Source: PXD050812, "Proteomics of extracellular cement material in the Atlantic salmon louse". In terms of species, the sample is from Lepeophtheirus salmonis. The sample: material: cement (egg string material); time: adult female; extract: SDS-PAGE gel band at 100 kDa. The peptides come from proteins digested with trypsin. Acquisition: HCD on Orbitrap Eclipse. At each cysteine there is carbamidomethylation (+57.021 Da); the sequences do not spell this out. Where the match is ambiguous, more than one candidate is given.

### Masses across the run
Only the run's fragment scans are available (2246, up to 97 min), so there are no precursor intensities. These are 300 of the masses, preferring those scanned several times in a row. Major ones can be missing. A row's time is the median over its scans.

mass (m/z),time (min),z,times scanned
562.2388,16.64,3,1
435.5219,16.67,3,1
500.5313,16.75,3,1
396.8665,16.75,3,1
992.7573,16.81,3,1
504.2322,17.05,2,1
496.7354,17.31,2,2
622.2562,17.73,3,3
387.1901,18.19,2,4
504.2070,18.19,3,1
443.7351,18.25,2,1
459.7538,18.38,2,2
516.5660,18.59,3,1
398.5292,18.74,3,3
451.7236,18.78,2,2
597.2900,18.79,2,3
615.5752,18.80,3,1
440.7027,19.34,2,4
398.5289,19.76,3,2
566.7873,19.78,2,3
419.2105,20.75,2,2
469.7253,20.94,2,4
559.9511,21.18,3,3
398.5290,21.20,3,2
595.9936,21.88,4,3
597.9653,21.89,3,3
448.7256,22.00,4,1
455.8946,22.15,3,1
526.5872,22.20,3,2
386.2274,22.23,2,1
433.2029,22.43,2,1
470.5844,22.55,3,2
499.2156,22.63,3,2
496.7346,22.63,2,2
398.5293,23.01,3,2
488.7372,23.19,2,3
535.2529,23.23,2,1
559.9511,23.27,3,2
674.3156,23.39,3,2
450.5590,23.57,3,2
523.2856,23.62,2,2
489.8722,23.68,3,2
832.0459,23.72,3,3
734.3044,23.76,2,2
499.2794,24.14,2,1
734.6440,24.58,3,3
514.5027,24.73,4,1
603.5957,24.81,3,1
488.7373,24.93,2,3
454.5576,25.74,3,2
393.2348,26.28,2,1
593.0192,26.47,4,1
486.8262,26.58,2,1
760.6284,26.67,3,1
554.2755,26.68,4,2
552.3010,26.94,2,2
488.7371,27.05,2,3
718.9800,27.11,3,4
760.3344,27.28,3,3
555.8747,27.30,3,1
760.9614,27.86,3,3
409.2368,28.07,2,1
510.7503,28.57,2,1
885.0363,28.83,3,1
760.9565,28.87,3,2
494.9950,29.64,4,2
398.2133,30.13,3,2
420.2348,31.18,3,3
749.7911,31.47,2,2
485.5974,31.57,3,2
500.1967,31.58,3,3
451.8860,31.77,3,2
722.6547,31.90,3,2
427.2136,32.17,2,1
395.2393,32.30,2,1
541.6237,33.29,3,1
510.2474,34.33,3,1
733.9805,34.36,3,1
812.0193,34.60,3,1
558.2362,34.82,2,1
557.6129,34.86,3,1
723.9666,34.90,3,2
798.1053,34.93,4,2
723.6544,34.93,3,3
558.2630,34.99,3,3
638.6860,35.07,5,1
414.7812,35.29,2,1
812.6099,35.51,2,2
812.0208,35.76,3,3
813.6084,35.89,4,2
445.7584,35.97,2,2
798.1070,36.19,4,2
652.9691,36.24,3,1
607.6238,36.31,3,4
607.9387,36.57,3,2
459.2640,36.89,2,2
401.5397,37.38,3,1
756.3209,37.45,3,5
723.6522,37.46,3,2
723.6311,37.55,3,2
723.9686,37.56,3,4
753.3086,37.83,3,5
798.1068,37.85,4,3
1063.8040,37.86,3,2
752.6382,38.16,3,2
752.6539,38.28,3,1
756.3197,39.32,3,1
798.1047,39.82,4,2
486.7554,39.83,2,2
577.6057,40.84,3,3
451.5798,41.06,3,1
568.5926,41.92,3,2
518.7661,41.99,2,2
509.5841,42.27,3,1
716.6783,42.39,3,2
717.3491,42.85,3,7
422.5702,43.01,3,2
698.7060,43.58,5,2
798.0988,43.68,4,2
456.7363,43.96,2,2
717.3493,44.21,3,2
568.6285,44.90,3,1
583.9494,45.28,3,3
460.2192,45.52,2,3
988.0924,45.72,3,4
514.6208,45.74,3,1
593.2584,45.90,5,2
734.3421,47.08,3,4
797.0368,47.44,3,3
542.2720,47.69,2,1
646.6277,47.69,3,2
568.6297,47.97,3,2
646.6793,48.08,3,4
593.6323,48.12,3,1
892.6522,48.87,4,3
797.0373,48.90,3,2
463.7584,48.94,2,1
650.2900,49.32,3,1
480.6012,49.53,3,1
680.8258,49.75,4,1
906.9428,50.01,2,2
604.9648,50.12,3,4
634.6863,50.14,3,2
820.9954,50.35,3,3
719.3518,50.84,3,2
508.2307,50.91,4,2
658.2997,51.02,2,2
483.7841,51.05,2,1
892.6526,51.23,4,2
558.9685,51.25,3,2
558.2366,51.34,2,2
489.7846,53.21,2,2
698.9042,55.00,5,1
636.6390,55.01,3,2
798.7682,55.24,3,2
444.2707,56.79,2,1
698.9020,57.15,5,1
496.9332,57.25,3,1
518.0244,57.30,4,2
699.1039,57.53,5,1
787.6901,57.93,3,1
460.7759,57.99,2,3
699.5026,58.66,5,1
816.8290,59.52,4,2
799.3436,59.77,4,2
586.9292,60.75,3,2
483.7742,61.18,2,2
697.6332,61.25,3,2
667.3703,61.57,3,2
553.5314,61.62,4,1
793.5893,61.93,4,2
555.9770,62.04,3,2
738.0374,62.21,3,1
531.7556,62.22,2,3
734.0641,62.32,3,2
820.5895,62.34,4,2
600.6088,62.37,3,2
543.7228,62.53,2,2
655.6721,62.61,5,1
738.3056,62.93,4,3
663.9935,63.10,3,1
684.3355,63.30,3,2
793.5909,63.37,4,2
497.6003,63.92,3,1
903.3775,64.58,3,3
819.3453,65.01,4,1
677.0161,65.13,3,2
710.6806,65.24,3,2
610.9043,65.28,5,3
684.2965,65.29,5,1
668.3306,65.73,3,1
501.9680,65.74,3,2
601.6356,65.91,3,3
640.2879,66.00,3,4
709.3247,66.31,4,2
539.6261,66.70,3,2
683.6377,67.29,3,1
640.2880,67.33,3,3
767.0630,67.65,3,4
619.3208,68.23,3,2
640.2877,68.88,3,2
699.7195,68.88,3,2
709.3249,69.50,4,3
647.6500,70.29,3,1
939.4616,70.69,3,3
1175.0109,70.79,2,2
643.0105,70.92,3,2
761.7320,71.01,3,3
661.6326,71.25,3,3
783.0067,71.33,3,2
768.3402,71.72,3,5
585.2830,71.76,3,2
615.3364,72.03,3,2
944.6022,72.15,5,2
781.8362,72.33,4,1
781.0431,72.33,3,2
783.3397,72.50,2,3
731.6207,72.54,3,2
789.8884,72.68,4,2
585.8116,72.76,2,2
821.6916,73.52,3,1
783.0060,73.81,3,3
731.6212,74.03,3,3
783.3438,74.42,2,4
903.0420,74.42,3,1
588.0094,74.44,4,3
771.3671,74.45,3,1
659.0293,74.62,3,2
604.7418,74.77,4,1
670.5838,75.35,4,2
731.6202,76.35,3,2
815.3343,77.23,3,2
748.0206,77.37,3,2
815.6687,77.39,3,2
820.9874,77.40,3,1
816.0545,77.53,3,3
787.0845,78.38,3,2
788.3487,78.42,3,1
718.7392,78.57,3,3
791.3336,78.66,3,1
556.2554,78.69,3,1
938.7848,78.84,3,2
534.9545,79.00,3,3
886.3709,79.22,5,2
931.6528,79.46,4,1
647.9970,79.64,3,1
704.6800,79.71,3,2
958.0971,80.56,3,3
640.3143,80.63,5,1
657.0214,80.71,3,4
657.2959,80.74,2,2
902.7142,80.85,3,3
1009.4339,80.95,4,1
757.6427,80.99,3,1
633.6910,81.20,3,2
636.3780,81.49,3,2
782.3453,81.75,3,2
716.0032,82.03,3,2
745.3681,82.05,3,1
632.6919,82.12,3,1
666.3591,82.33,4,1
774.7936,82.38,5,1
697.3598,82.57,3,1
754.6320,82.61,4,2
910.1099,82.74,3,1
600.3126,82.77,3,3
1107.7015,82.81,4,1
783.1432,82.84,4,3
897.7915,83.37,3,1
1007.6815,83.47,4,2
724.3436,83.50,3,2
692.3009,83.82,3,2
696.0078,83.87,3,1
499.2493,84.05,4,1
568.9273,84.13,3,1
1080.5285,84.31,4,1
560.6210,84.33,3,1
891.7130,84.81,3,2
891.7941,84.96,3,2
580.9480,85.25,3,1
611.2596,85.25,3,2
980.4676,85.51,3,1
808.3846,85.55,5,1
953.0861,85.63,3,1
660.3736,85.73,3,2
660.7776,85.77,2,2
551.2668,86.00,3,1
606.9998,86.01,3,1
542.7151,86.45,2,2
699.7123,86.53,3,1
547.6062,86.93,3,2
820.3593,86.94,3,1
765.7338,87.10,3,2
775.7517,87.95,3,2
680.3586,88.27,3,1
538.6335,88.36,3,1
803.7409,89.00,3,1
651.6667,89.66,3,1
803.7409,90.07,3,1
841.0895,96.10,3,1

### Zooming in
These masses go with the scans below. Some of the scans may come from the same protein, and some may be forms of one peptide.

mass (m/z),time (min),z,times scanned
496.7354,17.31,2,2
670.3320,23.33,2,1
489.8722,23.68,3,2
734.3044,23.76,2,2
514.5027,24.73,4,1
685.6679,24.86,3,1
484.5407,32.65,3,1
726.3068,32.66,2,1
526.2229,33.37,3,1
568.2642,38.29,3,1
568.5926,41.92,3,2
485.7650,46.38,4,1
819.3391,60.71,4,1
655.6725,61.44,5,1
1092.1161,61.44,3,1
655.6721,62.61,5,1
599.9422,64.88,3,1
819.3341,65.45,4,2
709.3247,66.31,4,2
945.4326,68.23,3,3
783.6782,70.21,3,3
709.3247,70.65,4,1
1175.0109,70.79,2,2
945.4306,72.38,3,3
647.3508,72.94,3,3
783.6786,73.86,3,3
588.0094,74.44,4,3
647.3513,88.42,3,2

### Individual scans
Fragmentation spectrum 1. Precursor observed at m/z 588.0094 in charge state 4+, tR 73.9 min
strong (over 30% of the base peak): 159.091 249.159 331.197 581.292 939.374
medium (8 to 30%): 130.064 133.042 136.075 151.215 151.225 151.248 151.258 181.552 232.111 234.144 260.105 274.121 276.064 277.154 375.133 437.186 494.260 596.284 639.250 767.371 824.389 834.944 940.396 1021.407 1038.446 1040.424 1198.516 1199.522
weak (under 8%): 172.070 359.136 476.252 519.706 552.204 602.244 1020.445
Candidate peptides:
1. YICDSEGNVICVDGWSYPSK: 99%
Source protein: Female cement gland secreted 1 (LSAA_1793, A0A649ZUQ4)
Peak labels: 331.197 (y3+); 581.292 (y5+); 159.091 (imm W); 249.159 (a2+); 136.075 (imm Y); 494.260 (y4+); 232.111 (int CV-CO); 133.042 (imm C(cam)); 824.389 (y7+); 274.121 (int IC); 437.186 (b3+); 234.144 (y2+); 375.133 (int CVD); 277.154 (b2+); 1199.522 (y10+ M+1); 276.064 (int CD); 260.105 (int CV); 1198.516 (y10+); 767.371 (y6+); 476.252 (y4-H2O+); 359.136 (int DGW); 172.070 (int GN)

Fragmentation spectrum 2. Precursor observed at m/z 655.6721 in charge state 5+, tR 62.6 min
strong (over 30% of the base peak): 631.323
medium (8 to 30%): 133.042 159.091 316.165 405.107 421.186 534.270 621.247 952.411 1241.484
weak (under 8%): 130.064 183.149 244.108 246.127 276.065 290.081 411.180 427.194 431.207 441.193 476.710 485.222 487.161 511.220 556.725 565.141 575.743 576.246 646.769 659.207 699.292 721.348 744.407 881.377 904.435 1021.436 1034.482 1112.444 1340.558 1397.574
Candidate peptides:
1. CIHPNVCACEVGWDGPNCDECIPLGGCK: 90%
Source protein: Female cement gland secreted 1 (LSAA_1793, A0A649ZUQ4)
Peak labels: 631.323 (y6+); 316.165 (y6++); 421.186 (y4+); 952.411 (b8+); 159.091 (imm W); 133.042 (a1+); 621.247 (b10++); 534.270 (y5+); 1241.484 (b10+); 405.107 (int CDE); 744.407 (y7+); 721.348 (b6+); 290.081 (int CE); 476.710 (b8++); 904.435 (y8+); 276.065 (int CD); 881.377 (b7+); 1112.444 (b9+); 699.292 (b12++); 1397.574 (b12+); 1340.558 (b11+); 556.725 (b9++); 441.193 (b7++); 246.127 (a2+); 487.161 (int PNCD); 565.141 (int CDEC); 411.180 (b3+); 244.108 (int GW)

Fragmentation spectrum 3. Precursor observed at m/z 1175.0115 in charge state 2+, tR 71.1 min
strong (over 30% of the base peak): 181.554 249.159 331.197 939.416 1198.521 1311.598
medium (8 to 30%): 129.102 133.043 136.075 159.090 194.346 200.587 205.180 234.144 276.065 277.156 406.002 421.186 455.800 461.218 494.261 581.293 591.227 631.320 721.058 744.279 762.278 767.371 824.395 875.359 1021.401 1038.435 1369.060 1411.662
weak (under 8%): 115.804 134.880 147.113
The same neutral mass as scan 1, in a different charge state, but 3 min earlier. Shared peaks include that scan's b2+, y2+, y3+, y4+, y5+, y6+, y7+ and y10+.
Candidate peptides:
1. YICDSEGNVICVDGWSYPSK: 99%
Source protein: Female cement gland secreted 1 (LSAA_1793, A0A649ZUQ4)
Peak labels: 331.197 (y3+); 939.416 (y8+); 1198.521 (y10+); 1311.598 (y11+); 249.159 (a2+); 494.261 (y4+); 581.293 (y5+); 824.395 (y7+); 136.075 (imm Y); 276.065 (int CD); 133.043 (imm C(cam)); 234.144 (y2+); 767.371 (y6+); 1021.401 (b9-NH3+); 159.090 (imm W); 277.156 (b2+); 129.102 (y1-H2O+); 147.113 (y1+)

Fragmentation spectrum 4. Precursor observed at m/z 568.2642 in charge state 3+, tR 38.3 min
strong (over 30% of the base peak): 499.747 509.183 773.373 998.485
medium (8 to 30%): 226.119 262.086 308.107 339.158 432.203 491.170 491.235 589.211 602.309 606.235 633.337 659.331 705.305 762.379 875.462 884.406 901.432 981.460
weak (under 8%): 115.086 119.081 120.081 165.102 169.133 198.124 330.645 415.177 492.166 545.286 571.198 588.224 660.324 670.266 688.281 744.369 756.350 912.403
Candidate peptides:
1. FCSNPVPQNGGLPCR: 99%
Source protein: a variant or close relative of Female cement gland secreted 1 (LSAA_1793, A0A649ZUQ4)
Peak labels: 998.485 (y9+); 773.373 (y7+); 509.183 (b4+); 499.747 (y9++); 432.203 (y3+); 659.331 (y6+); 226.119 (int PQ); 606.235 (b5+); 308.107 (b2+); 491.235 (y9-NH3++); 981.460 (y9-NH3+); 491.170 (b4-H2O+); 901.432 (y8+); 602.309 (y5+); 705.305 (b6+); 589.211 (b5-NH3+); 884.406 (y8-NH3+); 688.281 (b6-NH3+); 415.177 (y3-NH3+); 198.124 (int PQ-CO); 120.081 (imm F); 588.224 (b5-H2O+); 912.403 (b8-H2O+); 756.350 (y7-NH3+); 545.286 (y4+)

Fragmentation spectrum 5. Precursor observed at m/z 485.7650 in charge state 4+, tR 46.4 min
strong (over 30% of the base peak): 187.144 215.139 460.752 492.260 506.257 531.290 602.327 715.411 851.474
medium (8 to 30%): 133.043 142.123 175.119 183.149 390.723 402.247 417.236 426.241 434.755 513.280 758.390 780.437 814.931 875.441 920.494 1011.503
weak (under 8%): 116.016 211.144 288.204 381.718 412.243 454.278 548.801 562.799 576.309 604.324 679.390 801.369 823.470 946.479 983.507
Candidate peptides:
1. ITPLSRPGATACLAENLR: 99%
Source protein: Female cement gland secreted 1 (LSAA_1793, A0A649ZUQ4)
Peak labels: 602.327 (y5+); 531.290 (y4+); 187.144 (a2+); 715.411 (y6+); 215.139 (b2+); 402.247 (y3+); 758.390 (y14++); 133.043 (imm C(cam)); 814.931 (y15++); 875.441 (y7+); 183.149 (int PL-CO); 175.119 (y1+); 513.280 (y4-H2O+); 211.144 (int PL); 288.204 (y2+); 454.278 (int PLSR); 946.479 (y8+)

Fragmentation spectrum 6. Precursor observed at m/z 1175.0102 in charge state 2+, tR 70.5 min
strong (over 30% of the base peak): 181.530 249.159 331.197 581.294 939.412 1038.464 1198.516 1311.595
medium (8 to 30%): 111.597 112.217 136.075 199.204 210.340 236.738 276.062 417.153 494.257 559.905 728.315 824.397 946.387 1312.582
Same precursor as scan 3. Recurring here: scan 3's y3+, y4+, y5+, y7+, y8+, y10+ and y11+.
Candidate peptides:
1. YICDSEGNVICVDGWSYPSK: 90%
Source protein: Female cement gland secreted 1 (LSAA_1793, A0A649ZUQ4)
Peak labels: 331.197 (y3+); 939.412 (y8+); 1198.516 (y10+); 1311.595 (y11+); 581.294 (y5+); 249.159 (a2+); 494.257 (y4+); 276.062 (int CD); 824.397 (y7+); 136.075 (imm Y)

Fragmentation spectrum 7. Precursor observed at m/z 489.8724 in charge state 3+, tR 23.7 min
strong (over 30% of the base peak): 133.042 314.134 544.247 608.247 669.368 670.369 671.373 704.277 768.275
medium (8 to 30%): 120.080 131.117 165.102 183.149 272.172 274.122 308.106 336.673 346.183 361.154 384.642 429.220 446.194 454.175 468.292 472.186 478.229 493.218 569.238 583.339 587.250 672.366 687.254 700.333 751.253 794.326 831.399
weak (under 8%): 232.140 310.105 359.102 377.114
Candidate peptides:
1. LCSEPICDM[Oxidation]NGR: 99%
Source protein: Female cement gland secreted 1 (LSAA_1793, A0A649ZUQ4)
Peak labels: 768.275 (y6+); 704.277 (y6-CH4SO+); 608.247 (y5+); 544.247 (y5-CH4SO+); 133.042 (imm C(cam)); 314.134 (int SEP); 587.250 (b5+); 274.122 (b2+); 493.218 (y4+); 472.186 (b4-H2O+); 429.220 (y4-CH4SO+); 384.642 (y6++); 346.183 (y3+); 569.238 (b5-H2O+); 700.333 (b6+); 361.154 (b3+); 751.253 (y6-NH3+); 359.102 (int CSE-H2O); 232.140 (y2+); 377.114 (int CSE)

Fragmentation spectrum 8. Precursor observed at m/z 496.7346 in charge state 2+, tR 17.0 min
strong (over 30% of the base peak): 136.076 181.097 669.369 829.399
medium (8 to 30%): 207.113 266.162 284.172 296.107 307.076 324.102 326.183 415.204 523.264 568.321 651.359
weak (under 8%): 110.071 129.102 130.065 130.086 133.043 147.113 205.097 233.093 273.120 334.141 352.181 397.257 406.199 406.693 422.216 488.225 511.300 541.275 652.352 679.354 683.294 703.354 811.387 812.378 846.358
Candidate peptides:
1. YCTGNLHK: 99%
Source protein: Female cement gland secreted 2 (A0A649ZU97)
Peak labels: 669.369 (y6+); 136.076 (imm Y); 829.399 (y7+); 568.321 (y5+); 284.172 (y2+); 324.102 (b2+); 415.204 (y7++); 651.359 (y6-H2O+); 266.162 (y2-H2O+); 326.183 (y6-H2O++); 296.107 (a2+); 110.071 (imm H); 147.113 (y1+); 812.378 (y7-NH3+); 406.693 (y7-NH3++); 811.387 (y7-H2O+); 397.257 (y3+); 130.086 (y1-NH3+); 406.199 (y7-H2O++); 129.102 (y1-H2O+); 133.043 (imm C(cam)); 422.216 (int GNLH); 846.358 (b7+); 273.120 (int TGN); 511.300 (y4+); 488.225 (precursor-NH3++)

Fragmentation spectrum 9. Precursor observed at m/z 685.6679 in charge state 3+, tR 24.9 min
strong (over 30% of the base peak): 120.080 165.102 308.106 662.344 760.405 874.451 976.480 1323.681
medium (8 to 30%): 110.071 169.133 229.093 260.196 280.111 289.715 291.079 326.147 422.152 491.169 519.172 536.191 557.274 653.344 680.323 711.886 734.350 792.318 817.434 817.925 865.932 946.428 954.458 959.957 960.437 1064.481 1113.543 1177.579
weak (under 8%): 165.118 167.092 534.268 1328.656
Candidate peptides:
1. FCNNPVPLHGGKGCAGEIK: 99%
Source protein: Female cement gland secreted 2 (A0A649ZU97)
Peak labels: 662.344 (y13++); 760.405 (y15++); 1323.681 (y13+); 120.080 (imm F); 308.106 (b2+); 874.451 (y17++); 976.480 (y10+); 557.274 (y11++); 536.191 (b4+); 865.932 (y17-NH3++); 954.458 (y18++); 422.152 (b3+); 280.111 (a2+); 260.196 (y2+); 734.350 (y7+); 817.434 (y16++); 946.428 (b18-NH3++); 1113.543 (y11+); 711.886 (y14++); 653.344 (y13-H2O++); 519.172 (b4-NH3+); 326.147 (int NNP); 110.071 (imm H); 229.093 (int NN)

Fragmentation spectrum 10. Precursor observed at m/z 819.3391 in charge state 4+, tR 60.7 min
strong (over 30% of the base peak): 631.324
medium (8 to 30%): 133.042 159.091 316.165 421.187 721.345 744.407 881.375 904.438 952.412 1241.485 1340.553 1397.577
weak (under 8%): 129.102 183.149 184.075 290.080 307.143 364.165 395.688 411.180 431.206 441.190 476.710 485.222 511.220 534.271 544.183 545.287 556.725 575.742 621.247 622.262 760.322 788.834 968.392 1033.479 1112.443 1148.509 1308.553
The same neutral mass as scan 2, at another charge, but 2 min earlier. Shared peaks include that scan's b11+, b12+, y4+, y5+, y6+, y6++, y7+ and y8+.
Candidate peptides:
1. CIHPNVCACEVGWDGPNCDECIPLGGCK: 99%
Source protein: Female cement gland secreted 1 (LSAA_1793, A0A649ZUQ4)
Peak labels: 631.324 (y6+); 421.187 (y4+); 952.412 (b8+); 1241.485 (b10+); 316.165 (y6++); 1340.553 (b11+); 721.345 (b6+); 133.042 (a1+); 881.375 (b7+); 904.438 (y8+); 159.091 (imm W); 1397.577 (b12+); 744.407 (y7+); 1033.479 (y9+); 788.834 (y14++); 1148.509 (y10+); 534.271 (y5+); 1112.443 (b9+); 621.247 (b10++); 290.080 (int CE); 411.180 (b3+); 476.710 (b8++); 760.322 (y13++); 307.143 (y2+); 364.165 (y3+); 441.190 (b7++); 556.725 (b9++); 129.102 (y1-H2O+)

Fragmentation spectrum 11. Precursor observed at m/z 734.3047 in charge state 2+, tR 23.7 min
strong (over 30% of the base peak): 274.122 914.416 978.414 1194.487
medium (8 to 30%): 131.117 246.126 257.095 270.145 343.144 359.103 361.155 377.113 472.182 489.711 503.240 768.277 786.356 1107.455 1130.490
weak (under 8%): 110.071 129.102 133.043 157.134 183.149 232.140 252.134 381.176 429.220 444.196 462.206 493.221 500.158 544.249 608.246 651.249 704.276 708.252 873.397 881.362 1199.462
The same neutral mass as scan 7, in a different charge state and at about the same time. Shared peaks include that scan's b2+, b3+, y2+, y4+, y5+ and y6+.
Candidate peptides:
1. LCSEPICDM[Oxidation]NGR: 99%
Source protein: Female cement gland secreted 1 (LSAA_1793, A0A649ZUQ4)
Peak labels: 978.414 (y8+); 1194.487 (y10+); 914.416 (y8-CH4SO+); 274.122 (b2+); 1130.490 (y10-CH4SO+); 768.277 (y6+); 489.711 (y8++); 246.126 (a2+); 343.144 (b3-H2O+); 1107.455 (y9+); 472.182 (b4-H2O+); 361.155 (b3+); 377.113 (int CSE); 359.103 (int CSE-H2O); 704.276 (y6-CH4SO+); 493.221 (y4+); 608.246 (y5+); 881.362 (y7+); 133.043 (imm C(cam)); 544.249 (y5-CH4SO+); 429.220 (y4-CH4SO+); 232.140 (y2+)

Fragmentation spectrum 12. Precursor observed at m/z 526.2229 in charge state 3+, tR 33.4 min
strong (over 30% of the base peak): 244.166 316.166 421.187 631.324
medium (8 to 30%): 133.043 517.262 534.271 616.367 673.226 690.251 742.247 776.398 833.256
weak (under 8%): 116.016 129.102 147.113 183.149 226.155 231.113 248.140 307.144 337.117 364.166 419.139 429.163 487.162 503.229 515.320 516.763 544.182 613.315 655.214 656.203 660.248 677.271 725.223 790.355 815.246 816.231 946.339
Compared with scan 2, the neutral mass is about 1697.68 Da lighter. The peaks in common include that scan's y4+, y5+, y6+ and y6++.
Candidate peptides:
1. GPNCDECIPLGGCK: 99%
Source protein: Female cement gland secreted 1 (LSAA_1793, A0A649ZUQ4)
Peak labels: 631.324 (y6+); 316.166 (y6++); 421.187 (y4+); 833.256 (b7+); 534.271 (y5+); 133.043 (imm C(cam)); 673.226 (b6+); 816.231 (b7-NH3+); 544.182 (b5+); 946.339 (b8+); 815.246 (b7-H2O+); 656.203 (b6-NH3+); 364.166 (y3+); 129.102 (y1-H2O+); 307.144 (y2+); 147.113 (y1+); 655.214 (b6-H2O+); 487.162 (int PNCD)

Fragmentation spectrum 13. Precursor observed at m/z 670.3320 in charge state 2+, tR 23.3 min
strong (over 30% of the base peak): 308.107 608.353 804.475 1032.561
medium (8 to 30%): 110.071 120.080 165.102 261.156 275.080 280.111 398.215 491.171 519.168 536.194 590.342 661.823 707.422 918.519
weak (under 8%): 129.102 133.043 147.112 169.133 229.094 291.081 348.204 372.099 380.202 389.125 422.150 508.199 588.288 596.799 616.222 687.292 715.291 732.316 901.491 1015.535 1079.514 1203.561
Against scan 9, the neutral mass is about 715.33 Da lighter. Recurring here: that scan's b2+, b3+ and b4+. Moved by the same mass, divided by the ion's charge: that scan's y10+ to 261.156 (y3+ here), y11+ to 398.215 (y4+ here), y13+ to 608.353 (y6+ here), y18++ to 596.799 (y11++ here).
Candidate peptides:
1. FCNNPVPLHGGK: 99%
Source protein: Female cement gland secreted 2 (A0A649ZU97)
Peak labels: 608.353 (y6+); 804.475 (y8+); 308.107 (b2+); 1032.561 (y10+); 398.215 (y4+); 120.080 (imm F); 261.156 (y3+); 918.519 (y9+); 536.194 (b4+); 519.168 (b4-NH3+); 707.422 (y7+); 110.071 (imm H); 661.823 (precursor-NH3++); 275.080 (int CN); 280.111 (a2+); 422.150 (b3+); 1015.535 (y10-NH3+); 1079.514 (b9+); 715.291 (b6-NH3+); 389.125 (int CNN); 133.043 (imm C(cam)); 732.316 (b6+); 616.222 (b5-NH3+); 596.799 (y11++); 348.204 (int PLH); 129.102 (y1-H2O+); 508.199 (a4+); 588.288 (y11-NH3++); 147.112 (y1+); 229.094 (int NN); 901.491 (y9-NH3+); 380.202 (y4-H2O+)

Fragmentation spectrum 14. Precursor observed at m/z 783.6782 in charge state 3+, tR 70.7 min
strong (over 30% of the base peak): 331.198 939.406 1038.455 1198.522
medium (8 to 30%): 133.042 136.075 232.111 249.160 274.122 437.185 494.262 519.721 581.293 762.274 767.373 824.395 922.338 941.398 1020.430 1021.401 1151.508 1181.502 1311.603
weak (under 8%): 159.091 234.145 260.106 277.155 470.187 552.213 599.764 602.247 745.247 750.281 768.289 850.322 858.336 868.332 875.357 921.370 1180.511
The same neutral mass as scan 1, at another charge, but 3 min earlier. Shared peaks include that scan's b3+, y2+, y3+, y4+, y5+, y6+, y7+ and y10+.
Candidate peptides:
1. YICDSEGNVICVDGWSYPSK: 99%
Source protein: Female cement gland secreted 1 (LSAA_1793, A0A649ZUQ4)
Peak labels: 1198.522 (y10+); 331.198 (y3+); 1311.603 (y11+); 824.395 (y7+); 249.160 (a2+); 1021.401 (b9-NH3+); 232.111 (int CV-CO); 494.262 (y4+); 133.042 (imm C(cam)); 581.293 (y5+); 437.185 (b3+); 136.075 (imm Y); 767.373 (y6+); 1181.502 (y10-NH3+); 274.122 (int IC); 1151.508 (b10+); 768.289 (b6+); 1180.511 (y10-H2O+); 277.155 (b2+); 234.145 (y2+); 159.091 (imm W); 552.213 (b4+); 599.764 (y10++); 750.281 (b6-H2O+); 260.106 (int CV)

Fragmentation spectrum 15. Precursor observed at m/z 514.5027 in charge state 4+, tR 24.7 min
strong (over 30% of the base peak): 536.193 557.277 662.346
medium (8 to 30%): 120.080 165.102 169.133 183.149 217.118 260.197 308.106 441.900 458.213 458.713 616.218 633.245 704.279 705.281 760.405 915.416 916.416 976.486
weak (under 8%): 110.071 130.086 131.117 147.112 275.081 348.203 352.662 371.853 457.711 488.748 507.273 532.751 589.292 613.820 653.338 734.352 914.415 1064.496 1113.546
Same neutral mass as scan 9, in a different charge state and at about the same time. Recurring here: scan 9's b4+, y2+, y7+, y10+, y11+, y11++, y13++ and y15++.
Candidate peptides:
1. FCNNPVPLHGGKGCAGEIK: 99%
Source protein: Female cement gland secreted 2 (A0A649ZU97)
Peak labels: 662.346 (y13++); 536.193 (b4+); 557.277 (y11++); 120.080 (imm F); 760.405 (y15++); 976.486 (y10+); 308.106 (b2+); 441.900 (y13+++); 260.197 (y2+); 633.245 (b5+); 616.218 (b5-NH3+); 488.748 (y10++); 734.352 (y7+); 147.112 (y1+); 110.071 (imm H); 613.820 (y12++); 507.273 (y15+++); 348.203 (int PLH); 130.086 (y1-NH3+); 371.853 (y11+++); 1113.546 (y11+); 653.338 (y13-H2O++); 275.081 (int CN)

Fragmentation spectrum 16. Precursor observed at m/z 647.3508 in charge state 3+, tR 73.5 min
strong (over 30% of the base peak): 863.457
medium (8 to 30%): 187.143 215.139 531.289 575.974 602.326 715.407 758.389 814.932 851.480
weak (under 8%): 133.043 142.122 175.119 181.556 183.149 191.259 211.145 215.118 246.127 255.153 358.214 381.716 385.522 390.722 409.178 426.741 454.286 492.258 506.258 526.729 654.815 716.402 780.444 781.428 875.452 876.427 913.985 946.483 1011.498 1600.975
Same neutral mass as scan 5, in a different charge state, but 27 min later. Recurring here: scan 5's y1+, y4+, y5+, y6+, y7+, y8+, y14++ and y15++.
Candidate peptides:
1. ITPLSRPGATACLAENLR: 99%
Source protein: Female cement gland secreted 1 (LSAA_1793, A0A649ZUQ4)
Peak labels: 863.457 (y16++); 575.974 (y16+++); 602.326 (y5+); 187.143 (a2+); 758.389 (y14++); 215.139 (b2+); 814.932 (y15++); 715.407 (y6+); 531.289 (y4+); 913.985 (y17++); 183.149 (int PL-CO); 133.043 (imm C(cam)); 875.452 (y7+); 175.119 (y1+); 358.214 (y6++); 946.483 (y8+); 211.145 (int PL)

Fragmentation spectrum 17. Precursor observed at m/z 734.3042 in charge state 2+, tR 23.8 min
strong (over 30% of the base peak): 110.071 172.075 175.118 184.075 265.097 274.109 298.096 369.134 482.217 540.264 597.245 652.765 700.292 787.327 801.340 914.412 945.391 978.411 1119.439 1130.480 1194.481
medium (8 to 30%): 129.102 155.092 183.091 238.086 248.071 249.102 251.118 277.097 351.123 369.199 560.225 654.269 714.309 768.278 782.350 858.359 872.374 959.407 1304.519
The same precursor as scan 11 and at about the same time. Shared peaks include that scan's y6+, y8+ and y10+.
Candidate peptides:
1. LCSEPICDM[Oxidation]NGR: 90%
Source protein: Female cement gland secreted 1 (LSAA_1793, A0A649ZUQ4)
Peak labels: 978.411 (y8+); 1194.481 (y10+); 914.412 (y8-CH4SO+); 175.118 (y1+); 768.278 (y6+)

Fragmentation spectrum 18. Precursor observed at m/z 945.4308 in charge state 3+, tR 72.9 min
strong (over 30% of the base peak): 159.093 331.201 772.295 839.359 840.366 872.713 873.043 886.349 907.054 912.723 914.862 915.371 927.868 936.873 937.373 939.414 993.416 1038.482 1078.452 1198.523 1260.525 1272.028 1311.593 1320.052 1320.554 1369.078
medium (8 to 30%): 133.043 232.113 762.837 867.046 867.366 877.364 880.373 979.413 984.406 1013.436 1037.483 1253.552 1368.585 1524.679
Relative to scan 14, the neutral mass is about 485.26 Da heavier. The peaks in common include that scan's y3+, y10+ and y11+. Shifted by that mass: scan 14's b4+ to 1037.483 (b8+ here), b6+ to 1253.552 (b10+ here).
Candidate peptides:
1. LTDRYICDSEGNVICVDGWSYPSK: 90%
Source protein: Female cement gland secreted 1 (LSAA_1793, A0A649ZUQ4)
Peak labels: 1198.523 (y10+); 1311.593 (y11+); 331.201 (y3+); 939.414 (y8+); 1038.482 (y9+); 159.093 (imm W); 133.043 (imm C(cam)); 1037.483 (b8+); 1253.552 (b10+)

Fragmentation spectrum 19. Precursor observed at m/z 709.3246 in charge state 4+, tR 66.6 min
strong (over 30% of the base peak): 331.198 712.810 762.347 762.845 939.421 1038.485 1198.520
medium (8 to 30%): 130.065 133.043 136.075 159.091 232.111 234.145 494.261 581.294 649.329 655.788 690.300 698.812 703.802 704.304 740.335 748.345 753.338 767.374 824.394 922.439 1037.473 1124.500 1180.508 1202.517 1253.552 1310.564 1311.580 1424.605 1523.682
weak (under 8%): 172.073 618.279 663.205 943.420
The same neutral mass as scan 18, in a different charge state, but 6 min earlier. Recurring here: scan 18's b8+, b10+, y3+, y8+, y9+ and y10+.
Candidate peptides:
1. LTDRYICDSEGNVICVDGWSYPSK: 99%
Source protein: Female cement gland secreted 1 (LSAA_1793, A0A649ZUQ4)
Peak labels: 939.421 (y8+); 331.198 (y3+); 1198.520 (y10+); 762.845 (b13++ M+1); 1038.485 (y9+); 762.347 (b13++); 712.810 (b12++); 1424.605 (b12+); 133.043 (imm C(cam)); 655.788 (b11++); 581.294 (y5+); 1037.473 (b8+); 922.439 (b7+); 494.261 (y4+); 824.394 (y7+); 159.091 (imm W); 767.374 (y6+); 704.304 (b12-NH3++); 1310.564 (b11+); 649.329 (b5+); 1253.552 (b10+); 753.338 (b13-H2O++); 1180.508 (y10-H2O+); 1124.500 (b9+); 703.802 (b12-H2O++); 1523.682 (b13+); 234.145 (y2+); 136.075 (imm Y); 172.073 (int GN); 618.279 (b10-H2O++)

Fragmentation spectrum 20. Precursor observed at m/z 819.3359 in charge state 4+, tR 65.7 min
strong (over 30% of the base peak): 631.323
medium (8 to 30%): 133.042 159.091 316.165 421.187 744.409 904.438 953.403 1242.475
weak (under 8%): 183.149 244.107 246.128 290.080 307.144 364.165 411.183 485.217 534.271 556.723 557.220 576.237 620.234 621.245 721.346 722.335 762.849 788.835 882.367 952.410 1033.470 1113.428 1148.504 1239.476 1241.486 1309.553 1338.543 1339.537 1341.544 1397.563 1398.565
The same neutral mass as scan 2, at another charge, but 3 min later. The peaks in common include that scan's b10+, b10++, y4+, y5+, y6+, y6++, y7+ and y8+.
Candidate peptides:
1. CIHPNVCACEVGWDGPNCDECIPLGGCK: 99%
Source protein: Female cement gland secreted 1 (LSAA_1793, A0A649ZUQ4)
Peak labels: 631.323 (y6+); 421.187 (y4+); 316.165 (y6++); 744.409 (y7+); 904.438 (y8+); 159.091 (imm W); 133.042 (a1+); 534.271 (y5+); 1241.486 (b10+); 1148.504 (y10+); 721.346 (b6+); 952.410 (b8+); 290.080 (int CE); 621.245 (b10++); 411.183 (b3+); 307.144 (y2+); 788.835 (y14++); 557.220 (b9++ M+1); 364.165 (y3+); 485.217 (int PLGGC); 244.107 (int GW); 246.128 (a2+); 556.723 (b9++)

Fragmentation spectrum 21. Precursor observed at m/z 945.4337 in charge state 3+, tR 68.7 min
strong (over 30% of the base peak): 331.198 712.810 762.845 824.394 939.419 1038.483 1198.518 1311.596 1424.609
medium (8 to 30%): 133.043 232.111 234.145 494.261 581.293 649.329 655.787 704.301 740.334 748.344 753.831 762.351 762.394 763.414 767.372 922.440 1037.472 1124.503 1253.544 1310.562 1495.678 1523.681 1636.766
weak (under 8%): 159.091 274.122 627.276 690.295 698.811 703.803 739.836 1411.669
The same precursor as scan 18, but 4 min earlier. The peaks in common include that scan's b8+, b10+, y3+, y8+, y9+, y10+ and y11+.
Candidate peptides:
1. LTDRYICDSEGNVICVDGWSYPSK: 99%
Source protein: Female cement gland secreted 1 (LSAA_1793, A0A649ZUQ4)
Peak labels: 1198.518 (y10+); 1311.596 (y11+); 331.198 (y3+); 939.419 (y8+); 1038.483 (y9+); 712.810 (b12++); 824.394 (y7+); 1424.609 (b12+); 1037.472 (b8+); 1523.681 (b13+); 581.293 (y5+); 494.261 (y4+); 1310.562 (b11+); 1253.544 (b10+); 1124.503 (b9+); 922.440 (b7+); 1636.766 (b14+); 1495.678 (a13+); 655.787 (b11++); 704.301 (b12-NH3++); 767.372 (y6+); 234.145 (y2+); 649.329 (b5+); 753.831 (b13-NH3++); 133.043 (imm C(cam)); 274.122 (int IC); 159.091 (imm W); 703.803 (b12-H2O++); 627.276 (b10++)

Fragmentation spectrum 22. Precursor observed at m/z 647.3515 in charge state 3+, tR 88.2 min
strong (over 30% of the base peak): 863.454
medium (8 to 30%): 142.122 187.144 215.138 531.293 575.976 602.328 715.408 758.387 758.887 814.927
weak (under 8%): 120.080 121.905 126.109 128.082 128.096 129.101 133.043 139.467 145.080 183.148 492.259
The same neutral mass as scan 5, in a different charge state, but 42 min later. Recurring here: that scan's b2+, y4+, y5+, y6+, y14++ and y15++.
Candidate peptides:
1. ITPLSRPGATACLAENLR: 90%
Source protein: Female cement gland secreted 1 (LSAA_1793, A0A649ZUQ4)
Peak labels: 863.454 (y16++); 602.328 (y5+); 814.927 (y15++); 187.144 (a2+); 575.976 (y16+++); 758.887 (y14++ M+1); 758.387 (y14++); 215.138 (b2+); 715.408 (y6+); 531.293 (y4+); 133.043 (imm C(cam))

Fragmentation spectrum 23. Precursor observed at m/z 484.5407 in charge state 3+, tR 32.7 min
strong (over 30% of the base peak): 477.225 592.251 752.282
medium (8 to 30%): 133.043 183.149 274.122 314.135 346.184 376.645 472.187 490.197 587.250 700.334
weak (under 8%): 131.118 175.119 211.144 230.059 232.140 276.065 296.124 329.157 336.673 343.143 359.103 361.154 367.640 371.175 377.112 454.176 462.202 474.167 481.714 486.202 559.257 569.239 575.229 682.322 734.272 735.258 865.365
Against scan 11, the neutral mass is about 15.99 Da lighter. Shared peaks include scan 11's b2+, b3+ and y2+. Moved by the same mass, divided by the ion's charge: that scan's y4+ to 477.225, y5+ to 592.251, y6+ to 752.282, y7+ to 865.365, y8++ to 481.714.
Candidate peptides:
1. LCSEPICDMNGR: 99%
Source protein: Female cement gland secreted 1 (LSAA_1793, A0A649ZUQ4)
Peak labels: 752.282 (y6+); 592.251 (y5+); 477.225 (y4+); 490.197 (b4+); 314.135 (int SEP); 133.043 (imm C(cam)); 587.250 (b5+); 346.184 (y3+); 274.122 (b2+); 472.187 (b4-H2O+); 376.645 (y6++); 700.334 (b6+); 183.149 (int PI-CO); 276.065 (int CD); 735.258 (y6-NH3+); 569.239 (b5-H2O+); 232.140 (y2+); 734.272 (y6-H2O+); 329.157 (y3-NH3+); 559.257 (a5+); 361.154 (b3+); 296.124 (int SEP-H2O); 211.144 (int PI); 486.202 (int PICD); 682.322 (b6-H2O+); 371.175 (int PIC); 462.202 (a4+); 474.167 (int CSEP); 175.119 (y1+); 865.365 (y7+); 575.229 (y5-NH3+); 367.640 (y6-H2O++); 481.714 (y8++); 377.112 (int CSE); 343.143 (b3-H2O+); 359.103 (int CSE-H2O)

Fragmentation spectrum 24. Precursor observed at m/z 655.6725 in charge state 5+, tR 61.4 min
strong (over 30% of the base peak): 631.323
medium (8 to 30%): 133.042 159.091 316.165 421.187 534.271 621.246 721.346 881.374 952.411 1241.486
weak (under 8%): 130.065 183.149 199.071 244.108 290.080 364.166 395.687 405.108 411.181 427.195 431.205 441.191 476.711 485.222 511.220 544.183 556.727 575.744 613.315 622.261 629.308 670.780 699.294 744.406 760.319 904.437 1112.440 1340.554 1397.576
The same neutral mass as scan 10, in a different charge state. Recurring here: scan 10's y3+, y4+, y5+, y6+, y6++, y7+, y8+ and y13++.
Candidate peptides:
1. CIHPNVCACEVGWDGPNCDECIPLGGCK: 99%
Source protein: Female cement gland secreted 1 (LSAA_1793, A0A649ZUQ4)
Peak labels: 631.323 (y6+); 316.165 (y6++); 421.187 (y4+); 952.411 (b8+); 159.091 (imm W); 133.042 (a1+); 621.246 (b10++); 1241.486 (b10+); 721.346 (b6+); 534.271 (y5+); 881.374 (b7+); 744.406 (y7+); 290.080 (int CE); 476.711 (b8++); 441.191 (b7++); 1112.440 (b9+); 904.437 (y8+); 1340.554 (b11+); 699.294 (b12++); 411.181 (b3+); 1397.576 (b12+); 556.727 (b9++); 244.108 (int GW); 405.108 (int CDE); 760.319 (y13++); 670.780 (b11++); 364.166 (y3+)

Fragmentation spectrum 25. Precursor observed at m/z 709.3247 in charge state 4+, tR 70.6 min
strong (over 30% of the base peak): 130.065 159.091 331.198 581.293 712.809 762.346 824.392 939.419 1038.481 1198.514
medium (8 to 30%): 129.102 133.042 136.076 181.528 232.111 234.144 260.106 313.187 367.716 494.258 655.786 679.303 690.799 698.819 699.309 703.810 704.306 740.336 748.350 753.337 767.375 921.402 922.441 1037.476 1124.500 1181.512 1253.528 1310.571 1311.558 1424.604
The same precursor as scan 19, but 4 min later. Recurring here: scan 19's y3+, y4+, y5+, y6+, y7+, y8+, y9+ and y10+.
Candidate peptides:
1. LTDRYICDSEGNVICVDGWSYPSK: 99%
Source protein: Female cement gland secreted 1 (LSAA_1793, A0A649ZUQ4)
Peak labels: 1198.514 (y10+); 331.198 (y3+); 939.419 (y8+); 762.346 (b13++); 1038.481 (y9+); 712.809 (b12++); 581.293 (y5+); 824.392 (y7+); 159.091 (imm W); 922.441 (b7+); 494.258 (y4+); 133.042 (imm C(cam)); 1424.604 (b12+); 1037.476 (b8+); 767.375 (y6+); 704.306 (b12-NH3++); 232.111 (int CV-CO); 1310.571 (b11+); 136.076 (imm Y); 655.786 (b11++); 703.810 (b12-H2O++); 1124.500 (b9+); 1253.528 (b10+); 129.102 (y1-H2O+); 234.144 (y2+); 753.337 (b13-H2O++); 921.402 (y8-H2O+); 313.187 (y3-H2O+); 260.106 (int CV)

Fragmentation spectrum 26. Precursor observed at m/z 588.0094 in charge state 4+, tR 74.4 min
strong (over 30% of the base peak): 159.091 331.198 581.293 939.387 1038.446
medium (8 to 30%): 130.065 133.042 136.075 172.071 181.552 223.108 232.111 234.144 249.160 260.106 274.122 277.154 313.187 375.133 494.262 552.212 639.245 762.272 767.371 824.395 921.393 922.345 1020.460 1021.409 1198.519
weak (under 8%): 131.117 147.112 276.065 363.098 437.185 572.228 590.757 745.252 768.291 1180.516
The same precursor as scan 1. Shared peaks include scan 1's b3+, y2+, y3+, y4+, y5+, y6+, y7+ and y10+.
Candidate peptides:
1. YICDSEGNVICVDGWSYPSK: 99%
Source protein: Female cement gland secreted 1 (LSAA_1793, A0A649ZUQ4)
Peak labels: 331.198 (y3+); 581.293 (y5+); 159.091 (imm W); 494.262 (y4+); 232.111 (int CV-CO); 249.160 (a2+); 136.075 (imm Y); 824.395 (y7+); 274.122 (int IC); 234.144 (y2+); 133.042 (imm C(cam)); 375.133 (int CVD); 1198.519 (y10+); 552.212 (b4+); 277.154 (b2+); 260.106 (int CV); 172.071 (int GN); 767.371 (y6+); 313.187 (y3-H2O+); 639.245 (b5+); 437.185 (b3+); 363.098 (int CDS); 147.112 (y1+); 276.065 (int CD); 768.291 (b6+); 590.757 (y10-H2O++); 1180.516 (y10-H2O+)

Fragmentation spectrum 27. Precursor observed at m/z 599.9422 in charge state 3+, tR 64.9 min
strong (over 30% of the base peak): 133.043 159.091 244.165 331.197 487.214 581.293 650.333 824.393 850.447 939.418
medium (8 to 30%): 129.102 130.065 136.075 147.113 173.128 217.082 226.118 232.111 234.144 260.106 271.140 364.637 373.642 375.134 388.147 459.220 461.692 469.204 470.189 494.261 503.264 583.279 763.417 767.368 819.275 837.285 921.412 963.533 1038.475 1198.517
Relative to scan 6, the neutral mass is about 551.20 Da lighter. The peaks in common include that scan's y3+, y4+, y5+, y7+, y8+ and y10+.
Candidate peptides:
1. SEGNVICVDGWSYPSK: 99%
Source protein: Female cement gland secreted 1 (LSAA_1793, A0A649ZUQ4)
Peak labels: 331.197 (y3+); 939.418 (y8+); 487.214 (b5+); 581.293 (y5+); 824.393 (y7+); 133.043 (imm C(cam)); 159.091 (imm W); 494.261 (y4+); 470.189 (b5-NH3+); 232.111 (int CV-CO); 767.368 (y6+); 1198.517 (y10+); 375.134 (int CVD); 217.082 (b2+); 388.147 (b4+); 129.102 (y1-H2O+); 469.204 (b5-H2O+); 260.106 (int CV); 136.075 (imm Y); 234.144 (y2+); 921.412 (y8-H2O+); 147.113 (y1+); 459.220 (a5+); 271.140 (int GNV)

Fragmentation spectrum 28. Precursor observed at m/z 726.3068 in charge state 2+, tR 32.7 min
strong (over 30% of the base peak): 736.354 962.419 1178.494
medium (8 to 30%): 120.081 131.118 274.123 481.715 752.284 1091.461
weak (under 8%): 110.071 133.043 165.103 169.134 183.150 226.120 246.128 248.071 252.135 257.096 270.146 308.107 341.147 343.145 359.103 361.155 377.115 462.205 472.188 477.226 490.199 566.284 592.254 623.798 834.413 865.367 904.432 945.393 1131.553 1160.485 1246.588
The same neutral mass as scan 23, in a different charge state and at about the same time. Recurring here: scan 23's b2+, b3+, b4+, y4+, y5+, y6+, y7+ and y8++.
Candidate peptides:
1. LCSEPICDMNGR: 99%
Source protein: Female cement gland secreted 1 (LSAA_1793, A0A649ZUQ4)
Peak labels: 962.419 (y8+); 1178.494 (y10+); 274.123 (b2+); 752.284 (y6+); 481.715 (y8++); 1091.461 (y9+); 477.226 (y4+); 361.155 (b3+); 246.128 (a2+); 472.188 (b4-H2O+); 865.367 (y7+); 592.254 (y5+); 343.145 (b3-H2O+); 377.115 (int CSE); 490.199 (b4+); 359.103 (int CSE-H2O); 133.043 (imm C(cam)); 248.071 (int CS); 945.393 (y8-NH3+); 462.205 (a4+); 1160.485 (y10-H2O+)

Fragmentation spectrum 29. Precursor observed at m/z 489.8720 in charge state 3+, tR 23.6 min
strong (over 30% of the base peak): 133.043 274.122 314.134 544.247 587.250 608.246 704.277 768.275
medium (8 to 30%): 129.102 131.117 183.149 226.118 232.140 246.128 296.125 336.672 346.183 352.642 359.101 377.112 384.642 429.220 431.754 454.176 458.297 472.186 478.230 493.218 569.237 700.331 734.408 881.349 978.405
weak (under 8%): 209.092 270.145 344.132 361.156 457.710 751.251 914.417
The same neutral mass as scan 11, in a different charge state and at about the same time. The peaks in common include scan 11's b2+, b3+, y2+, y4+, y5+, y6+ and y8+.
Candidate peptides:
1. LCSEPICDM[Oxidation]NGR: 99%
Source protein: Female cement gland secreted 1 (LSAA_1793, A0A649ZUQ4)
Peak labels: 768.275 (y6+); 704.277 (y6-CH4SO+); 608.246 (y5+); 544.247 (y5-CH4SO+); 314.134 (int SEP); 274.122 (b2+); 133.043 (imm C(cam)); 587.250 (b5+); 493.218 (y4+); 472.186 (b4-H2O+); 429.220 (y4-CH4SO+); 384.642 (y6++); 346.183 (y3+); 569.237 (b5-H2O+); 352.642 (y6-CH4SO++); 700.331 (b6+); 232.140 (y2+); 377.112 (int CSE); 359.101 (int CSE-H2O); 246.128 (a2+); 978.405 (y8+); 296.125 (int SEP-H2O); 751.251 (y6-NH3+); 914.417 (y8-CH4SO+); 361.156 (b3+)

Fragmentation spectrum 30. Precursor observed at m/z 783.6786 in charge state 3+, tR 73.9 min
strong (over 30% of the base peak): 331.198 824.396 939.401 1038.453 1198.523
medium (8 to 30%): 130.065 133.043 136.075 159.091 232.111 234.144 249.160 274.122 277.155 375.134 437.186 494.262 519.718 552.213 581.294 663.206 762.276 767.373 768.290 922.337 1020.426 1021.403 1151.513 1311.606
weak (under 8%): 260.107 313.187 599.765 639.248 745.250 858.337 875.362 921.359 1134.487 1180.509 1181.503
Same precursor as scan 14, but 3 min later. Shared peaks include scan 14's y3+, y4+, y5+, y6+, y7+, y10+, y10++ and y11+.
Candidate peptides:
1. YICDSEGNVICVDGWSYPSK: 99%
Source protein: Female cement gland secreted 1 (LSAA_1793, A0A649ZUQ4)
Peak labels: 1198.523 (y10+); 331.198 (y3+); 824.396 (y7+); 249.160 (a2+); 1311.606 (y11+); 581.294 (y5+); 494.262 (y4+); 133.043 (imm C(cam)); 1021.403 (b9-NH3+); 232.111 (int CV-CO); 159.091 (imm W); 136.075 (imm Y); 277.155 (b2+); 767.373 (y6+); 1151.513 (b10+); 234.144 (y2+); 375.134 (int CVD); 274.122 (int IC); 552.213 (b4+); 437.186 (b3+); 768.290 (b6+); 260.107 (int CV); 1181.503 (y10-NH3+); 1180.509 (y10-H2O+); 313.187 (y3-H2O+); 1134.487 (b10-NH3+); 639.248 (b5+); 599.765 (y10++)

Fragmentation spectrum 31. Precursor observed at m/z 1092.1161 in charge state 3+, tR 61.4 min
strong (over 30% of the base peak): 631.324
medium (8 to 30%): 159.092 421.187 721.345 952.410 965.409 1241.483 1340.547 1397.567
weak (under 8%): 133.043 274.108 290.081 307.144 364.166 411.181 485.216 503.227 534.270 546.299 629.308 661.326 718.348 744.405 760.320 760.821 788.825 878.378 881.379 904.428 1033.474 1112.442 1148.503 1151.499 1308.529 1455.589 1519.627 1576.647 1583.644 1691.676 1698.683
The same neutral mass as scan 24, at another charge and at about the same time. Shared peaks include that scan's b12+, y3+, y4+, y5+, y6+, y7+, y8+ and y13++.
Candidate peptides:
1. CIHPNVCACEVGWDGPNCDECIPLGGCK: 99%
Source protein: Female cement gland secreted 1 (LSAA_1793, A0A649ZUQ4)
Peak labels: 631.324 (y6+); 421.187 (y4+); 1340.547 (b11+); 1241.483 (b10+); 159.092 (imm W); 952.410 (b8+); 1397.567 (b12+); 721.345 (b6+); 411.181 (b3+); 1576.647 (y14+); 1148.503 (y10+); 1033.474 (y9+); 881.379 (b7+); 904.428 (y8+); 364.166 (y3+); 1112.442 (b9+); 744.405 (y7+); 1698.683 (b14+); 1583.644 (b13+); 760.821 (y13++ M+1); 1308.529 (y11+); 307.144 (y2+); 485.216 (int PLGGC); 1519.627 (y13+); 760.320 (y13++); 788.825 (y14++); 133.043 (a1+); 1691.676 (y15+); 290.081 (int CE); 534.270 (y5+)

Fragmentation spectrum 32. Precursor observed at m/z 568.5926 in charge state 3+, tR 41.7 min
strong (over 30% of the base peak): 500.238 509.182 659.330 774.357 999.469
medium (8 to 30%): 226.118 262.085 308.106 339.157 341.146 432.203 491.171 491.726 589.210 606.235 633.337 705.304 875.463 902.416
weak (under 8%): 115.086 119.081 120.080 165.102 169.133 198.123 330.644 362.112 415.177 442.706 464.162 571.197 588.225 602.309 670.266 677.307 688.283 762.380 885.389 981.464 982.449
Relative to scan 4, this peptide measures about 0.99 Da heavier. Recurring here: that scan's b2+, b4+, b5+, b6+, y3+, y5+ and y6+. Moved by the same mass, divided by the ion's charge: that scan's y7+ to 774.357, y8+ to 902.416, y9+ to 999.469, y9++ to 500.238.
Candidate peptides:
1. FCSNPVPQN[Deamidated]GGLPCR: 99%
Source protein: a variant or close relative of Female cement gland secreted 1 (LSAA_1793, A0A649ZUQ4)
Peak labels: 999.469 (y9+); 500.238 (y9++); 509.182 (b4+); 774.357 (y7+); 659.330 (y6+); 432.203 (y3+); 606.235 (b5+); 226.118 (int PQ); 308.106 (b2+); 341.146 (int PQN[Deamidated]); 491.171 (b4-H2O+); 902.416 (y8+); 491.726 (y9-NH3++); 589.210 (b5-NH3+); 705.304 (b6+); 602.309 (y5+); 688.283 (b6-NH3+); 885.389 (y8-NH3+); 415.177 (y3-NH3+); 198.123 (int PQ-CO); 982.449 (y9-NH3+); 677.307 (a6+); 588.225 (b5-H2O+); 362.112 (int CSN); 120.080 (imm F)

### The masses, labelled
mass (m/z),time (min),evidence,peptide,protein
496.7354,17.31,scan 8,YCTGNLHK,Female cement gland secreted 2 (A0A649ZU97)
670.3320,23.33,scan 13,FCNNPVPLHGGK,Female cement gland secreted 2 (A0A649ZU97)
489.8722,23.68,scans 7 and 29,LCSEPICDM[Oxidation]NGR,Female cement gland secreted 1 (A0A649ZUQ4)
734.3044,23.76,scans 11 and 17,LCSEPICDM[Oxidation]NGR,Female cement gland secreted 1 (A0A649ZUQ4)
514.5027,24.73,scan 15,FCNNPVPLHGGKGCAGEIK,Female cement gland secreted 2 (A0A649ZU97)
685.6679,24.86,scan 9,FCNNPVPLHGGKGCAGEIK,Female cement gland secreted 2 (A0A649ZU97)
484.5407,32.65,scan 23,LCSEPICDMNGR,Female cement gland secreted 1 (A0A649ZUQ4)
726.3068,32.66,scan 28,LCSEPICDMNGR,Female cement gland secreted 1 (A0A649ZUQ4)
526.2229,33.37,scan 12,GPNCDECIPLGGCK,Female cement gland secreted 1 (A0A649ZUQ4)
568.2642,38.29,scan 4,FCSNPVPQNGGLPCR,a variant or close relative of Female cement gland secreted 1 (A0A649ZUQ4)
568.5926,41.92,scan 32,FCSNPVPQN[Deamidated]GGLPCR,a variant or close relative of Female cement gland secreted 1 (A0A649ZUQ4)
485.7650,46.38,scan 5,ITPLSRPGATACLAENLR,Female cement gland secreted 1 (A0A649ZUQ4)
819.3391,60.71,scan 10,CIHPNVCACEVGWDGPNCDECIPLGGCK,Female cement gland secreted 1 (A0A649ZUQ4)
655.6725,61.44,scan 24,CIHPNVCACEVGWDGPNCDECIPLGGCK,Female cement gland secreted 1 (A0A649ZUQ4)
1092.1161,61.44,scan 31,CIHPNVCACEVGWDGPNCDECIPLGGCK,Female cement gland secreted 1 (A0A649ZUQ4)
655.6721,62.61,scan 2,CIHPNVCACEVGWDGPNCDECIPLGGCK,Female cement gland secreted 1 (A0A649ZUQ4)
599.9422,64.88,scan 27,SEGNVICVDGWSYPSK,Female cement gland secreted 1 (A0A649ZUQ4)
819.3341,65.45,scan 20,CIHPNVCACEVGWDGPNCDECIPLGGCK,Female cement gland secreted 1 (A0A649ZUQ4)
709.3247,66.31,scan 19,LTDRYICDSEGNVICVDGWSYPSK,Female cement gland secreted 1 (A0A649ZUQ4)
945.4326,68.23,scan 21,LTDRYICDSEGNVICVDGWSYPSK,Female cement gland secreted 1 (A0A649ZUQ4)
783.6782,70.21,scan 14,YICDSEGNVICVDGWSYPSK,Female cement gland secreted 1 (A0A649ZUQ4)
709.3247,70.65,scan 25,LTDRYICDSEGNVICVDGWSYPSK,Female cement gland secreted 1 (A0A649ZUQ4)
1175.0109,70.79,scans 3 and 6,YICDSEGNVICVDGWSYPSK,Female cement gland secreted 1 (A0A649ZUQ4)
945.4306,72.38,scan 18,LTDRYICDSEGNVICVDGWSYPSK,Female cement gland secreted 1 (A0A649ZUQ4)
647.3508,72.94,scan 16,ITPLSRPGATACLAENLR,Female cement gland secreted 1 (A0A649ZUQ4)
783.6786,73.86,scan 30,YICDSEGNVICVDGWSYPSK,Female cement gland secreted 1 (A0A649ZUQ4)
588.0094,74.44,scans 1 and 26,YICDSEGNVICVDGWSYPSK,Female cement gland secreted 1 (A0A649ZUQ4)
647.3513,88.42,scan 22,ITPLSRPGATACLAENLR,Female cement gland secreted 1 (A0A649ZUQ4)

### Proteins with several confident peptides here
- Scans 1, 2, 3, 4, 5, 6, 7, 10, 11, 12, 14, 16, 17, 18, 19, 20, 21, 22, 23, 24, 25, 26, 27, 28, 29, 30, 31 and 32: 8 peptides of Female cement gland secreted 1 (LSAA_1793, A0A649ZUQ4) or of its close relatives.
- Scans 8, 9, 13 and 15: 3 peptides of Female cement gland secreted 2 (A0A649ZU97). These scans cover residues 842-860 and 864-871 of its 886 residues.